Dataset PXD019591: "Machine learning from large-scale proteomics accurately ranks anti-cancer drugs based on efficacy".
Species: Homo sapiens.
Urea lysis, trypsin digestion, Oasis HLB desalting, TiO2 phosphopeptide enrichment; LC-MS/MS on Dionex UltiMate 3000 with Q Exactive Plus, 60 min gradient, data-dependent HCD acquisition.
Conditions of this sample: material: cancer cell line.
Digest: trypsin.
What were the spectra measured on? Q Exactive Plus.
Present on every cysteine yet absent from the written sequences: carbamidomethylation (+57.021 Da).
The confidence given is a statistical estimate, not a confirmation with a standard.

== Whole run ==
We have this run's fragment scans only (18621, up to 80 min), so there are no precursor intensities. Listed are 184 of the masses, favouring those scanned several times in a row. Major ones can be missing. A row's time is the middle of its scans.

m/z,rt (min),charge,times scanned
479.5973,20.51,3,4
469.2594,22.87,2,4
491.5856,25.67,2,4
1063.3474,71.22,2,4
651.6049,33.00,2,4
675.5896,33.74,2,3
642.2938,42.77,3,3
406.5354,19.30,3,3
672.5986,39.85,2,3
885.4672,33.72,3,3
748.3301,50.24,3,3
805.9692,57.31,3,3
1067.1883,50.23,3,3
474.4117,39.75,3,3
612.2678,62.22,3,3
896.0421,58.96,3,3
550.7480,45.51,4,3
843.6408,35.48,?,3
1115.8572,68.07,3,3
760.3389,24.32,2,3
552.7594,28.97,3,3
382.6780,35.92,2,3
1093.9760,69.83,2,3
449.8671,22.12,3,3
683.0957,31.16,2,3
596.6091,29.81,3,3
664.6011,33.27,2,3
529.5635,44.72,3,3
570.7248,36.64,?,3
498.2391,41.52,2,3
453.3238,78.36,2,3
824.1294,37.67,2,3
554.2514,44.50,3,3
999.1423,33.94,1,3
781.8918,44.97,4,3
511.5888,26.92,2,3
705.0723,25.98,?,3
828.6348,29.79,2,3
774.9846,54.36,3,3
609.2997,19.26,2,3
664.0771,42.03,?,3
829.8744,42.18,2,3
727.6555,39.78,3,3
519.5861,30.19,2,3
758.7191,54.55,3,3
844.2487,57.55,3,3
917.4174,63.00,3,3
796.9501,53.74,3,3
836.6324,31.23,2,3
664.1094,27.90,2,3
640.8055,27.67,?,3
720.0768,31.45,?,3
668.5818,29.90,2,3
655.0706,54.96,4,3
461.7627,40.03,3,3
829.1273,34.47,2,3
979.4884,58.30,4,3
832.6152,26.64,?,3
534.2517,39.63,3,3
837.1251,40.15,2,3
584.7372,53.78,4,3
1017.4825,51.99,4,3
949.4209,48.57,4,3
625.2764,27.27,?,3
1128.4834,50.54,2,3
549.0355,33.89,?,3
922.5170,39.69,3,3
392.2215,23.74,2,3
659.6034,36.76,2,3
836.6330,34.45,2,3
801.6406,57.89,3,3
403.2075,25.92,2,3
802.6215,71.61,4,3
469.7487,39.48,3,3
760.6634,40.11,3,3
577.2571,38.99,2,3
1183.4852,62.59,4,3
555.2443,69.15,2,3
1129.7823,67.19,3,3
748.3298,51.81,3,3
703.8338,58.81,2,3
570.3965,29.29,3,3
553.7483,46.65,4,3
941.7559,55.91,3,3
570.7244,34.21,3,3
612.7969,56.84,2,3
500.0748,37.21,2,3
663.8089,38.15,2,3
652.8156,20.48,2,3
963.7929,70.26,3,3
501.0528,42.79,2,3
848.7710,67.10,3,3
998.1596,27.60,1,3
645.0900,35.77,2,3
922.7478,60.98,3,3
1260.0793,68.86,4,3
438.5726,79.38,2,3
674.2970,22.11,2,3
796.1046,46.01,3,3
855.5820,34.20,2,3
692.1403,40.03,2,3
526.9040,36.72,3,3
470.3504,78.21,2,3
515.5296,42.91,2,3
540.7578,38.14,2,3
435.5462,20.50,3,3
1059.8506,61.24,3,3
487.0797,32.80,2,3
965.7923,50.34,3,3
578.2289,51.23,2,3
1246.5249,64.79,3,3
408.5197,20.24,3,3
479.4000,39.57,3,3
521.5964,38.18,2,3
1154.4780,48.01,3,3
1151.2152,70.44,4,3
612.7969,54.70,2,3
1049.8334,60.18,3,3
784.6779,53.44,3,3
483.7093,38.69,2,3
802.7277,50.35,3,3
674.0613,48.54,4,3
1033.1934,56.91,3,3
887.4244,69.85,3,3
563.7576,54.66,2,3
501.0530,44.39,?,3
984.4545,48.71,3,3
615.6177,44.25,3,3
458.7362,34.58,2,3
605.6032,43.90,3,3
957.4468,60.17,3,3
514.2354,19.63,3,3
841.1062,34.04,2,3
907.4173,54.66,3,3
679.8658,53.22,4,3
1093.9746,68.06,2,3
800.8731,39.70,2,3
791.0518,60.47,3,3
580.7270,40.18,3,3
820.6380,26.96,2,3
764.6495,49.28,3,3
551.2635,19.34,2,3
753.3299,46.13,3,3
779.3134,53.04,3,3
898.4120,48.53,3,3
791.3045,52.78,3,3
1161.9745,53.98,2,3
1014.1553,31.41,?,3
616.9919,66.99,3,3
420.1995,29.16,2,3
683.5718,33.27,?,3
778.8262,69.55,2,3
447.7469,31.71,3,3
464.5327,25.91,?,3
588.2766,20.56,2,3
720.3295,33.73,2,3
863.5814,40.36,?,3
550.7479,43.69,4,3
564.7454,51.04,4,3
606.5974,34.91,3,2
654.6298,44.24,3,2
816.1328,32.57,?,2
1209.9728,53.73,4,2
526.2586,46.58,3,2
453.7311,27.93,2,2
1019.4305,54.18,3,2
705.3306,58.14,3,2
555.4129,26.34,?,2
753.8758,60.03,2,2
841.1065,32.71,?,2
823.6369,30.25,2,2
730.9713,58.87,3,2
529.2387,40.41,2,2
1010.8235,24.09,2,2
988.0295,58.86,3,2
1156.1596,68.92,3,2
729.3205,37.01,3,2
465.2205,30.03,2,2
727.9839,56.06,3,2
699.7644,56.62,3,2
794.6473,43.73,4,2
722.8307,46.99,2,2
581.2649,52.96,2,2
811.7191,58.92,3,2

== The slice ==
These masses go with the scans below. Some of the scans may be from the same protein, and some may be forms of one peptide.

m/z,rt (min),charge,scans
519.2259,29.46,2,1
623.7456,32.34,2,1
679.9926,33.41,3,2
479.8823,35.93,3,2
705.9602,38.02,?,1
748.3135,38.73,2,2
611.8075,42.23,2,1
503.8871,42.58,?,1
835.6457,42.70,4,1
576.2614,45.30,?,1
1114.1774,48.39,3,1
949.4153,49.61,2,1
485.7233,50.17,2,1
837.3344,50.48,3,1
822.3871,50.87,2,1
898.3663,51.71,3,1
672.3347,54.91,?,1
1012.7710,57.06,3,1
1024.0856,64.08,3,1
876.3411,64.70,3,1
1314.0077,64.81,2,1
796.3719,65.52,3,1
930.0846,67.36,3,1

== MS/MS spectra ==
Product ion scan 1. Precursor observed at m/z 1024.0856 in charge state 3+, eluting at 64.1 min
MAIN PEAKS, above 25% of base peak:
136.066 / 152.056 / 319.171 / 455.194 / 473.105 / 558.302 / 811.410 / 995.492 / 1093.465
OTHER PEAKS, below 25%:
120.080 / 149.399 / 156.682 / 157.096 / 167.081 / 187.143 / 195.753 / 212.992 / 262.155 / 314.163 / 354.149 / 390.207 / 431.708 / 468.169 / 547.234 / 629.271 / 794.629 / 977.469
Shortlist:
  TISIDENMEPS(ph)PTGDFYPSPSS(ph)PAAGSR (confidence 0.40)
  TIS(ph)IDENMEPSPTGDFYPSPSS(ph)PAAGSR (confidence 0.15)
  T(ph)ISIDENMEPSPTGDFYPSPSS(ph)PAAGSR (confidence 0.10)
  TISIDENMEPS(ph)PTGDFYPSPS(ph)SPAAGSR (confidence 0.05)
Localization is not certain.
Protein: Nuclear factor 1 B-type (NFIB, O00712), if the peptide is right
Ions assigned under the best match:
F immonium	120.080
a2	187.143
y2	262.155
y7-H3PO4^2	314.163
y3	319.171
y7-H2O^2	354.149
y4	390.207
y9^2	455.194
y11^2	547.234
y6	558.302
y9-H3PO4	811.410
y11-H3PO4	995.492
y11	1093.465

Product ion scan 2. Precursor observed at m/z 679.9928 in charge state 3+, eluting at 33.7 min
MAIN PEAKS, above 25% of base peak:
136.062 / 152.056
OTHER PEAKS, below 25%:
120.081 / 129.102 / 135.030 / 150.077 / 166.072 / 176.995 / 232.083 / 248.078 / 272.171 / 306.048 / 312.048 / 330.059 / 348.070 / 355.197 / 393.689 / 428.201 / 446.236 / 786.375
Shortlist:
  KPEKPLFSSAS(ph)PQDSSPR (confidence 0.80)
Protein: Nuclear factor 1 B-type (NFIB, O00712), if the peptide is right
Ions assigned:
F immonium	120.081
y2	272.171
b3	355.197
y7^2	393.689
y8-H3PO4^2	428.201
y4	446.236
y7	786.375

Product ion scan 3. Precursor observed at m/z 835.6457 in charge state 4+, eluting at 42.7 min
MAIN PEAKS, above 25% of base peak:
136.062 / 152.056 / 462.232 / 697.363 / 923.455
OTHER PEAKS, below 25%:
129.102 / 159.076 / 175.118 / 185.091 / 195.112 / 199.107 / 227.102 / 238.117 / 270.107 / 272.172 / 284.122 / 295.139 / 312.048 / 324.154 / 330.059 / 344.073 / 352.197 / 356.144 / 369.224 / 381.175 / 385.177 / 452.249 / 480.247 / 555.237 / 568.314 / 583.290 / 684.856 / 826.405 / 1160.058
Shortlist:
  GTEPS(ph)PGGTPQPSRPVSPAGPPEGVPEEAQPPR (confidence 0.35)
  GTEPSPGGTPQPSRPVS(ph)PAGPPEGVPEEAQPPR (confidence 0.35)
  GTEPSPGGT(ph)PQPSRPVSPAGPPEGVPEEAQPPR (confidence 0.15)
  GTEPSPGGTPQPS(ph)RPVSPAGPPEGVPEEAQPPR (confidence 0.05)
Localization is not certain.
Protein: B-cell CLL/lymphoma 7 protein family member C (BCL7C, Q8WUZ0)
Ions assigned under the best match:
b2	159.076
y1	175.118
int(PS)	185.091
int(PP)	195.112
int(TP)	199.107
int(EP)	227.102
b3-H2O	270.107
y2	272.172
int(PEG)	284.122
int(PPE)	324.154
y3-NH3	352.197
int(PEE)	356.144
y3	369.224
int(GPPE)	381.175
int(PVSPA)	452.249
y8^2	462.232
int(PPEGV)	480.247
int(PEEAQ)	555.237
y5	568.314
y6	697.363
y7	826.405
y8	923.455

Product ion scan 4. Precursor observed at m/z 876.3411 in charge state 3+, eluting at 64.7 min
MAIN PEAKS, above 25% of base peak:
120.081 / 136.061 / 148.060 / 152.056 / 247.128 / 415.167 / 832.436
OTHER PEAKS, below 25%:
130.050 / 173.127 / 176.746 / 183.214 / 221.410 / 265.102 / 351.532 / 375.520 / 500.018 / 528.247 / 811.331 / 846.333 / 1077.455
Shortlist:
  LPGMEYVDGDFQCHTFDS(ph)SNVE (confidence 0.25)
  LPGMEYVDGDFQCHTFDSS(ph)NVE (confidence 0.15)
  LPGMEYVDGDFQCHT(ph)FDSSNVE (confidence 0.15)
Localization is not certain.
Protein: Insulin-like growth factor-binding protein 5 (IGFBP5, P24593), if the peptide is right
Ions assigned under the best match:
F immonium	120.081
y1-H2O	130.050
y1	148.060
y2	247.128
int(PGME)	415.167
b5	528.247
b10	1077.455

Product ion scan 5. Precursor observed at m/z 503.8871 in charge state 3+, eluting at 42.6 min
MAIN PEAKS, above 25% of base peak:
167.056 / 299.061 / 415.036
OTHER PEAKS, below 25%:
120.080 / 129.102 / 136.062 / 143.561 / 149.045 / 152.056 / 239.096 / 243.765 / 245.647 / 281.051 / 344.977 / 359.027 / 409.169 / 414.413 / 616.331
Shortlist:
  KKTEY(ph)MNVCEK (confidence 0.45)
  KKT(ph)EYMNVCEK (confidence 0.15)
Localization is not certain.
Protein: Zinc finger protein 658 (ZNF658, Q5TYW1), if the peptide is right
Ions assigned under the best match:
b2^2	129.102

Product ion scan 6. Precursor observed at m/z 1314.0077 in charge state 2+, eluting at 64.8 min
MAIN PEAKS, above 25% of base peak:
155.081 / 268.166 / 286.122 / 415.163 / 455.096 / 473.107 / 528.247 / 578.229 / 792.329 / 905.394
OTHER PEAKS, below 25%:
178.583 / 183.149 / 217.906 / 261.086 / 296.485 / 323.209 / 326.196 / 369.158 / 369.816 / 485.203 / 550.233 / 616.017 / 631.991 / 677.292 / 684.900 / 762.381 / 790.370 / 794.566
Shortlist:
  LPGMEYVDGDFQCHTFDSS(ph)NVE (confidence 0.25)
  LPGMEYVDGDFQCHTFDS(ph)SNVE (confidence 0.20)
  LPGMEYVDGDFQCHT(ph)FDSSNVE (confidence 0.10)
  LPGMEY(ph)VDGDFQCHTFDSSNVE (confidence 0.05)
Localization is not certain.
Protein: Insulin-like growth factor-binding protein 5 (IGFBP5, P24593), if the peptide is right
Ions assigned under the best match:
a2	183.149
b3	268.166
b5	528.247
a7	762.381
b7	790.370
b8	905.394

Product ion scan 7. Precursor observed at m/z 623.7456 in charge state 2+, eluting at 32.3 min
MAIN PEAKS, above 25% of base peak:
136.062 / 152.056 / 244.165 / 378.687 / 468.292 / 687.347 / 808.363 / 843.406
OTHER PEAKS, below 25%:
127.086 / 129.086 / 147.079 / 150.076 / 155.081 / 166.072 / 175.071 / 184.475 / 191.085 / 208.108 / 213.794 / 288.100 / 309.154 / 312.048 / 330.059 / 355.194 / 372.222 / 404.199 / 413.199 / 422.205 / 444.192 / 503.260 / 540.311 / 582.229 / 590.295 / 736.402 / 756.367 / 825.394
Shortlist:
  SSMSS(ph)PSMQPK (confidence 0.98)
Protein: Liprin-alpha-1 (PPFIA1, Q13136)
Ions assigned:
b2	175.071
y2	244.165
b3-H2O	288.100
y3-NH3	355.194
y3	372.222
y7-H3PO4^2	378.687
y8-H3PO4^2	422.205
int(PSMQ)	444.192
y4	503.260
y5	590.295
y6	687.347
y7-H3PO4	756.367
y8-H3PO4	843.406

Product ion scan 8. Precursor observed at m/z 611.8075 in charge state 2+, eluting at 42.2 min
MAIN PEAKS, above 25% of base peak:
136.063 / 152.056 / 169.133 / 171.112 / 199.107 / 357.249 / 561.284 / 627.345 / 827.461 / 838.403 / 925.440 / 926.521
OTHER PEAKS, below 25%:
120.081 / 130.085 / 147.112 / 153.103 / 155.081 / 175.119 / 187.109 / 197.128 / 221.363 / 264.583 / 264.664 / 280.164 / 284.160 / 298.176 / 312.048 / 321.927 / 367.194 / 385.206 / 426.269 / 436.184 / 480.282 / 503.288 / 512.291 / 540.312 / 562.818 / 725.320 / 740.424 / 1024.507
Shortlist:
  TPVSLSNS(ph)PIK (confidence 0.98)
Protein: Transcriptional regulator ATRX (ATRX, P46100)
Ions assigned:
y1-NH3	130.085
y1	147.112
int(PV-CO)	169.133
a2	171.112
int(VS)	187.109
int(PV)	197.128
b2	199.107
b3-H2O	280.164
int(PVS)	284.160
b3	298.176
y3	357.249
b4-H2O	367.194
b4	385.206
y4-H3PO4	426.269
b5-H2O	480.282
y10-H3PO4^2	512.291
y5-H3PO4	540.312
y10^2	561.284
parent-H3PO4^2	562.818
y6-H3PO4	627.345
y6	725.320
y7-H3PO4	740.424
y8-H3PO4	827.461
y7	838.403
y8	925.440
y9-H3PO4	926.521
y9	1024.507

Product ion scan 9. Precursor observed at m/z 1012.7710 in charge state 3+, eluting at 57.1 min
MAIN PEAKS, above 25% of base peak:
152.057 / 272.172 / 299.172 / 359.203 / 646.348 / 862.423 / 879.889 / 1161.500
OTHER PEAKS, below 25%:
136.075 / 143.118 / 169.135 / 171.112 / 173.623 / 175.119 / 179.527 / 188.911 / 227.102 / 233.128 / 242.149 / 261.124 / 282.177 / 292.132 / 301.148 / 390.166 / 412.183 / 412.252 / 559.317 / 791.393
Shortlist:
  GIQLYDTPYEPEGQSVDS(ph)DSESTVSPR (confidence 0.90)
Protein: SH2 domain-containing adapter protein B (SHB, Q15464)
Ions assigned:
Y immonium	136.075
a2	143.118
b2	171.112
y1	175.119
int(EP)	227.102
int(PY-CO)	233.128
int(IQ)	242.149
int(PY)	261.124
y2	272.172
b3	299.172
y3	359.203
int(PYE)	390.166
int(PEGQ)	412.183
b4	412.252
y5	559.317
y6	646.348
b7	791.393
y8	862.423
y17-H3PO4^2	879.889
y11-H3PO4	1161.500

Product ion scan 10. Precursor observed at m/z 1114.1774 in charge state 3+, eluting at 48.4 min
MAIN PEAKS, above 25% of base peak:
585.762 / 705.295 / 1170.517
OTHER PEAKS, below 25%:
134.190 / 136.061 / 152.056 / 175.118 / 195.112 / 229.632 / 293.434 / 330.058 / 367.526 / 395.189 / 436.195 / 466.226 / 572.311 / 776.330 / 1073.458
Shortlist:
  TLSGGRPGAGPELELGTAGS(ph)PGGAPPEAAPGDCTR (confidence 0.50)
  TLSGGRPGAGPELELGT(ph)AGSPGGAPPEAAPGDCTR (confidence 0.05)
Localization is not certain.
Protein: Ras and Rab interactor 2 (RIN2, Q8WYP3), if the peptide is right
Ions assigned under the best match:
y1	175.118
int(PP)	195.112
int(APPE)	395.189
y3	436.195
int(PPEAA)	466.226
b6	572.311
y11^2	585.762
y6	705.295
y7	776.330
y10	1073.458
y11	1170.517

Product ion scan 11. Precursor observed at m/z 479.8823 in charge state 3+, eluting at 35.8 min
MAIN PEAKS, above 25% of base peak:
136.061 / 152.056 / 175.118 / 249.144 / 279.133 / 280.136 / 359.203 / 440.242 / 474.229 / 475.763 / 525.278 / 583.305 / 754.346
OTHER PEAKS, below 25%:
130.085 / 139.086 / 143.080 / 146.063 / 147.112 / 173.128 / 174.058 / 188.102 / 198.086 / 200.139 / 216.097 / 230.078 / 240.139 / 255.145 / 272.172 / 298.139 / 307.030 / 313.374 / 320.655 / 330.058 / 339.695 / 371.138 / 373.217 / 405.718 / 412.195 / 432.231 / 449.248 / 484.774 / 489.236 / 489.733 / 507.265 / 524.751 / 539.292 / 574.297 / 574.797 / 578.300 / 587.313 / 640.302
Shortlist:
  N(deam)S(ph)VLSDPGLDSPR (confidence 0.40)
  NS(ph)VLSDPGLDSPR selected as M+1 (confidence 0.10)
  NSVLS(ph)DPGLDSPR selected as M+1 (confidence 0.05)
Protein: Rho guanine nucleotide exchange factor 11 (ARHGEF11, O15085), if the peptide is right
Ions assigned under the best match:
y1	175.118
y2-NH3	255.145
y2	272.172
y3	359.203
y4	474.229
y11^2	578.300
y5	587.313

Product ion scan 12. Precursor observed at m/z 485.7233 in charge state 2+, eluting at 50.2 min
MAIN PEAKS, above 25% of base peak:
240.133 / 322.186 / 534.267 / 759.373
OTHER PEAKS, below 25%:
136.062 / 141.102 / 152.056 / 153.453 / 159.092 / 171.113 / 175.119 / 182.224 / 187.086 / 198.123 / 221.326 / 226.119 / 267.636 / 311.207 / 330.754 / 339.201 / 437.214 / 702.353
Shortlist:
  LGS(ph)VPDFR (confidence 0.99)
Protein: Liprin-alpha-1 (PPFIA1, Q13136)
Ions assigned:
b2	171.113
y1	175.119
b3-H3PO4	240.133
y4^2	267.636
y2	322.186
b4-H3PO4	339.201
y3	437.214
y4	534.267
y6-H3PO4	702.353
y7-H3PO4	759.373

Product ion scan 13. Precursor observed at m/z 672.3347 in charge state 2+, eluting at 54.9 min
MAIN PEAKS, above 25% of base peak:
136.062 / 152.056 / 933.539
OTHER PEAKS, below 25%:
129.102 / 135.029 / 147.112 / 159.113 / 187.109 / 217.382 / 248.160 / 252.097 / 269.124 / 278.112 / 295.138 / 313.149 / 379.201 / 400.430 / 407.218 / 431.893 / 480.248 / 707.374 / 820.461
Shortlist:
  TT(ph)QIINITMTK (confidence 0.50)
  T(ph)TQIINITMTK (confidence 0.50)
Localization is not certain.
Protein: Nuclear mitotic apparatus protein 1 (NUMA1, Q14980)
Ions assigned under the best match:
y1-H2O	129.102
y1	147.112
y2	248.160
b3-H3PO4	313.149
y3	379.201
y4	480.248
y6	707.374
y7	820.461
y8	933.539

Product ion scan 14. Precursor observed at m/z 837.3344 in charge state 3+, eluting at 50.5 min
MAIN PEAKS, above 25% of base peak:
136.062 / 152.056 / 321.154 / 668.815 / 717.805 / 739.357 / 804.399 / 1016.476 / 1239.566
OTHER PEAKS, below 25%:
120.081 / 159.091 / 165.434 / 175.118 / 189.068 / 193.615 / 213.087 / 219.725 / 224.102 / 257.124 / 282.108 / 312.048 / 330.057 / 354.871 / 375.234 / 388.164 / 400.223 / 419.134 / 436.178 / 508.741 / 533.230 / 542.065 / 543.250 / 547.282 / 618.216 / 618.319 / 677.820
Shortlist:
  MGAQQDDGSDAPPGS(ph)PDWAGDVTR (confidence 0.90)
Protein: Rho guanine nucleotide exchange factor 17 (ARHGEF17, Q96PE2)
Ions assigned:
W immonium	159.091
y1	175.118
b2	189.068
int(PD)	213.087
int(QQ)	257.124
y3	375.234
b4	388.164
int(PPGS(ph))	419.134
y9^2	508.741
y10-H3PO4^2	543.250
y5	547.282
y6	618.319
y13-H3PO4^2	668.815
y13^2	717.805
y7	804.399
y9	1016.476
y12-H3PO4	1239.566

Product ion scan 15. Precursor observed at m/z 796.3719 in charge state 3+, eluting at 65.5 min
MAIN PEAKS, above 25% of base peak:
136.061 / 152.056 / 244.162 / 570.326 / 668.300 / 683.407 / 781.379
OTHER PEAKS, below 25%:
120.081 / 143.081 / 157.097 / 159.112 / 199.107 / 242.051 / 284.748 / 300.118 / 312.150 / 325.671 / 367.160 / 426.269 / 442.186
Shortlist:
  AATSEEPTGFSVDSNLLGSLS(ph)PK (confidence 0.85)
Protein: Rho guanine nucleotide exchange factor 17 (ARHGEF17, Q96PE2)
Ions assigned:
F immonium	120.081
b2	143.081
y3-H3PO4^2	157.097
int(PT)	199.107
y2	244.162
y4-H3PO4	426.269
b5-H2O	442.186
y6-H3PO4	570.326
y6	668.300
y7-H3PO4	683.407
y7	781.379

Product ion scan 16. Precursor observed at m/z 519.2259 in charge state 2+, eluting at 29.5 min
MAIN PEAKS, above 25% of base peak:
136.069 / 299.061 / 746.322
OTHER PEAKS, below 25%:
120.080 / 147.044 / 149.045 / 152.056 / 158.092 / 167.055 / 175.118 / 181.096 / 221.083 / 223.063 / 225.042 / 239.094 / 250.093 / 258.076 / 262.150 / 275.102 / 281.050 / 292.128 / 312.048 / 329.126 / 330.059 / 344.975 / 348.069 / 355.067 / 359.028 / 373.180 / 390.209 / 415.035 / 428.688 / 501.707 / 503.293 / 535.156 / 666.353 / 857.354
Shortlist:
  YQY(ph)IQSR (confidence 0.99)
Protein: Dual specificity tyrosine-phosphorylation-regulated kinase 1A (DYRK1A, Q13627) (or a close relative)
Ions assigned:
y1-NH3	158.092
y1	175.118
y2	262.150
b2-NH3	275.102
b2	292.128
y3-NH3	373.180
y3	390.209
y6-H2O^2	428.688
y4	503.293
b3	535.156
y5	746.322
y6-NH3	857.354

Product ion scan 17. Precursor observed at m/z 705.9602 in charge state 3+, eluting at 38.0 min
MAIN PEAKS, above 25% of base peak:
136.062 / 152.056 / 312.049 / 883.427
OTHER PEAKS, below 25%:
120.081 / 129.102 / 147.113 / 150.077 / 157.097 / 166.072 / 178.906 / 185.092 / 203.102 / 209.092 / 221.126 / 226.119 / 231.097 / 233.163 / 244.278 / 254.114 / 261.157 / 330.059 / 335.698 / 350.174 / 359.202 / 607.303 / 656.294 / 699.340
Shortlist:
  TEM(ox)DKSPFNS(ph)PSPQDSPR (confidence 0.35)
  TEM(ox)DKS(ph)PFNSPSPQDSPR (confidence 0.25)
Localization is not certain.
Protein: Nuclear factor 1 C-type (NFIC, P08651), if the peptide is right
Ions assigned under the best match:
F immonium	120.081
a2	203.102
b2	231.097
y6^2	350.174
y3	359.202
y6	699.340
y8	883.427

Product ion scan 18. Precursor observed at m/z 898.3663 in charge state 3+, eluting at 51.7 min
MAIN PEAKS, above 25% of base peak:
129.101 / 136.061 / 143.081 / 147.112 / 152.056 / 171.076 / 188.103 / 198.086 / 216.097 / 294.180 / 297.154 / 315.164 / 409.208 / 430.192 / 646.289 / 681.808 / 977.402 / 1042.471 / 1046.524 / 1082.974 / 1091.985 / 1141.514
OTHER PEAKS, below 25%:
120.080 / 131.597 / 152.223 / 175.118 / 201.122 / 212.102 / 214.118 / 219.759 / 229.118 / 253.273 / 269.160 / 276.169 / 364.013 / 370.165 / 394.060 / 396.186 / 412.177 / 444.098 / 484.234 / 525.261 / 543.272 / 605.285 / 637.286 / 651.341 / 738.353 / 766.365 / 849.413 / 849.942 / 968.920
Shortlist:
  NTVDLVTTCHIHS(ph)S(ph)SDDEIDFK (confidence 0.35)
  NTVDLVTTCHIHS(ph)SS(ph)DDEIDFK (confidence 0.30)
  NTVDLVTTCHIHSS(ph)S(ph)DDEIDFK (confidence 0.20)
Localization is not certain.
Protein: Serine/threonine-protein phosphatase 6 regulatory subunit 3 (PPP6R3, Q5H9R7)
Ions assigned under the best match:
F immonium	120.080
y1-H2O	129.101
y1	147.112
a2	188.103
b2-H2O	198.086
int(TV)	201.122
b2	216.097
int(DL)	229.118
y2-H2O	276.169
y2	294.180
b3-H2O	297.154
b3	315.164
y3	409.208
b4-H2O	412.177
b4	430.192
b5-H2O	525.261
b5	543.272
y5	651.341
y6	766.365
b10	1141.514

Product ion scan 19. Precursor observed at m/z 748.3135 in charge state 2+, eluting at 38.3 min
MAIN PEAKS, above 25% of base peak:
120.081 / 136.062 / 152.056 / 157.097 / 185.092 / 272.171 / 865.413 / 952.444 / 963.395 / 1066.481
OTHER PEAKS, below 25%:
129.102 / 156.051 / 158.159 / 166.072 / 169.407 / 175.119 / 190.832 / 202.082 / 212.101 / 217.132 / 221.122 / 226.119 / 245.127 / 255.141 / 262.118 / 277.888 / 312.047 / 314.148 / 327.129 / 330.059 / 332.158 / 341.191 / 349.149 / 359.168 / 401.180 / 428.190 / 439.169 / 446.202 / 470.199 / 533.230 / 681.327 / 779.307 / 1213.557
Shortlist:
  SPFNSPSPQDS(ph)PR (confidence 0.99)
Protein: Nuclear factor 1 C-type (NFIC, P08651)
Ions assigned:
F immonium	120.081
a2	157.097
y1	175.119
b2	185.092
int(NS)	202.082
int(PF-CO)	217.132
int(PQ)	226.119
int(PF)	245.127
y2-NH3	255.141
int(FN)	262.118
y2	272.171
b3-H2O	314.148
b3	332.158
y3-H3PO4	341.191
int(FNS)	349.149
int(PFN)	359.168
b4-H2O	428.190
y3	439.169
b4	446.202
b5	533.230
y6-H3PO4	681.327
y6	779.307
y8-H3PO4	865.413
y9-H3PO4	952.444
y8	963.395
y10-H3PO4	1066.481
y11-H3PO4	1213.557

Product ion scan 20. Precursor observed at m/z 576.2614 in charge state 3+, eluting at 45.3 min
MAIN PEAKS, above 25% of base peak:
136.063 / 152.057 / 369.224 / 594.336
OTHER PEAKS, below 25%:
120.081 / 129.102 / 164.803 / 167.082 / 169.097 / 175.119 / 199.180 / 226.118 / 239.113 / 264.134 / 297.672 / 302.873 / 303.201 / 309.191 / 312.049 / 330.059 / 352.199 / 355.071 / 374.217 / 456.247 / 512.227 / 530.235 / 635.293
Shortlist:
  GGS(ph)PPWAANSQPQPPR (confidence 0.80)
  GGSPPWAANS(ph)QPQPPR (confidence 0.10)
Localization is not certain.
Protein: Myosin light chain kinase, smooth muscle (MYLK, Q15746)
Ions assigned under the best match:
y1	175.119
int(QP)	226.118
y5^2	297.672
y3-NH3	352.199
y3	369.224
y5	594.336
b7-H3PO4	635.293

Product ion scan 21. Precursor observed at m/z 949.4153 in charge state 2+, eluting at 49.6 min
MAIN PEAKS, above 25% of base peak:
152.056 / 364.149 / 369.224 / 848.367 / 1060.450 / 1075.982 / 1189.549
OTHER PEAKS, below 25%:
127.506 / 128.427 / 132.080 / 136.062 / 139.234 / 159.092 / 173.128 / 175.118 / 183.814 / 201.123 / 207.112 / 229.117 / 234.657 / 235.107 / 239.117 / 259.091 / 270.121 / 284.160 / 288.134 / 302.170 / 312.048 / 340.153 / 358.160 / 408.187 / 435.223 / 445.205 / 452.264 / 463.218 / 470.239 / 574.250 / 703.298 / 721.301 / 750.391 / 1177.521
Shortlist:
  SFEVEEVETPNST(ph)PPR (confidence 0.95)
Protein: Septin-9 (SEPTIN9, Q9UHD8)
Ions assigned:
y1	175.118
int(EV-CO)	201.123
a2	207.112
int(EV)	229.117
b2	235.107
int(EE)	259.091
int(EVE)	358.160
b3	364.149
y3	369.224
a4	435.223
b4-H2O	445.205
y4-H3PO4	452.264
b4	463.218
b5-H2O	574.250
b6	721.301
y7-H3PO4	750.391
y7	848.367
y9-H2O	1060.450
y10	1177.521

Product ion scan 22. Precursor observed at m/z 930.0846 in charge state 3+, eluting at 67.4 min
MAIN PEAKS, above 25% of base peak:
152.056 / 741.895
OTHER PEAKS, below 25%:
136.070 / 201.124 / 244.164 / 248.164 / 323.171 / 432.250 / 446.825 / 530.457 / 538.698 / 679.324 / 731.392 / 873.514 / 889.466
Shortlist:
  DIYPY(ph)SDGEWPPQASLSAGELTSPK (confidence 0.30)
  DIY(ph)PYSDGEWPPQASLSAGELTSPK (confidence 0.20)
  DIYPYS(ph)DGEWPPQASLSAGELTSPK (confidence 0.05)
Localization is not certain.
Protein: Phosphatidate phosphatase LPIN3 (LPIN3, Q9BQK8), if the peptide is right
Ions assigned under the best match:
a2	201.124
y2	244.164
int(PPQ)	323.171
y4	432.250
y7	731.392
y15^2	741.895
y9	889.466

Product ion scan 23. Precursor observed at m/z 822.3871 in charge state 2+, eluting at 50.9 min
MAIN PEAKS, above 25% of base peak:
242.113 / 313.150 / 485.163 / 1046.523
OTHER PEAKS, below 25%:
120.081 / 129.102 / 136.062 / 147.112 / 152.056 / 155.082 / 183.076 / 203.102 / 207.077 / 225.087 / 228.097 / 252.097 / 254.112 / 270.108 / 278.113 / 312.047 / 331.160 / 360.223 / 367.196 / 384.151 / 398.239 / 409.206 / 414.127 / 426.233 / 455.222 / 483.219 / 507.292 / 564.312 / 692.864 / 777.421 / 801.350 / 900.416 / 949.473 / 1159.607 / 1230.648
Shortlist: no peptide assigned

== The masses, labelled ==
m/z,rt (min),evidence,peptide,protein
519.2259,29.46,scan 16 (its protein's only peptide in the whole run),YQY(ph)IQSR,DYRK1A (or a close relative) (rests on one peptide)
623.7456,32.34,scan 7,SSMSS(ph)PSMQPK,PPFIA1
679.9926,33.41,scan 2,KPEKPLFSSAS(ph)PQDSSPR (uncertain),"NFIB, if the peptide is right"
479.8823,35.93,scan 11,N(deam)S(ph)VLSDPGLDSPR (only a guess),"ARHGEF11, if the peptide is right"
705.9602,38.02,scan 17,TEM(ox)DKSPFNS(ph)PSPQDSPR (only a guess),"NFIC, if the peptide is right"
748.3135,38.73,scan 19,SPFNSPSPQDS(ph)PR,NFIC
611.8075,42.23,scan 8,TPVSLSNS(ph)PIK,ATRX
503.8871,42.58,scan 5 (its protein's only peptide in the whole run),KKTEY(ph)MNVCEK (only a guess),"ZNF658, if the peptide is right (rests on one peptide)"
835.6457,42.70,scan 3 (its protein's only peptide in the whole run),GTEPS(ph)PGGTPQPSRPVSPAGPPEGVPEEAQPPR (site uncertain),BCL7C (rests on one peptide)
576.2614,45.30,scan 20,GGS(ph)PPWAANSQPQPPR (site uncertain),MYLK
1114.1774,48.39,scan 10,TLSGGRPGAGPELELGTAGS(ph)PGGAPPEAAPGDCTR (uncertain),"RIN2, if the peptide is right"
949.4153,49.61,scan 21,SFEVEEVETPNST(ph)PPR,SEPTIN9
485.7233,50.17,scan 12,LGS(ph)VPDFR,PPFIA1
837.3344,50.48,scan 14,MGAQQDDGSDAPPGS(ph)PDWAGDVTR,ARHGEF17
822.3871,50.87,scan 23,no label,-
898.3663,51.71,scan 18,NTVDLVTTCHIHS(ph)S(ph)SDDEIDFK (site uncertain),PPP6R3
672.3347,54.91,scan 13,TT(ph)QIINITMTK (site uncertain),NUMA1
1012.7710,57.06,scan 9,GIQLYDTPYEPEGQSVDS(ph)DSESTVSPR,SHB
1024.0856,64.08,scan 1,TISIDENMEPS(ph)PTGDFYPSPSS(ph)PAAGSR (only a guess),"NFIB, if the peptide is right"
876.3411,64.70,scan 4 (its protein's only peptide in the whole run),LPGMEYVDGDFQCHTFDS(ph)SNVE (only a guess),"IGFBP5, if the peptide is right (rests on one peptide)"
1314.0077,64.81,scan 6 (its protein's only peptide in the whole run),LPGMEYVDGDFQCHTFDSS(ph)NVE (only a guess),"IGFBP5, if the peptide is right (rests on one peptide)"
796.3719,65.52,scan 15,AATSEEPTGFSVDSNLLGSLS(ph)PK,ARHGEF17
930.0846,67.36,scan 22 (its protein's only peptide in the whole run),DIYPY(ph)SDGEWPPQASLSAGELTSPK (only a guess),"LPIN3, if the peptide is right (rests on one peptide)"

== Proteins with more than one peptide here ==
- Scans 7 and 12: 2 peptides of Liprin-alpha-1 (PPFIA1, Q13136). These scans cover residues 528-535 and 1168-1178 of its 1202 residues.
- Scans 14 and 15: 2 peptides of Rho guanine nucleotide exchange factor 17 (ARHGEF17, Q96PE2). These scans cover residues 605-628 and 744-766 of its 2063 residues.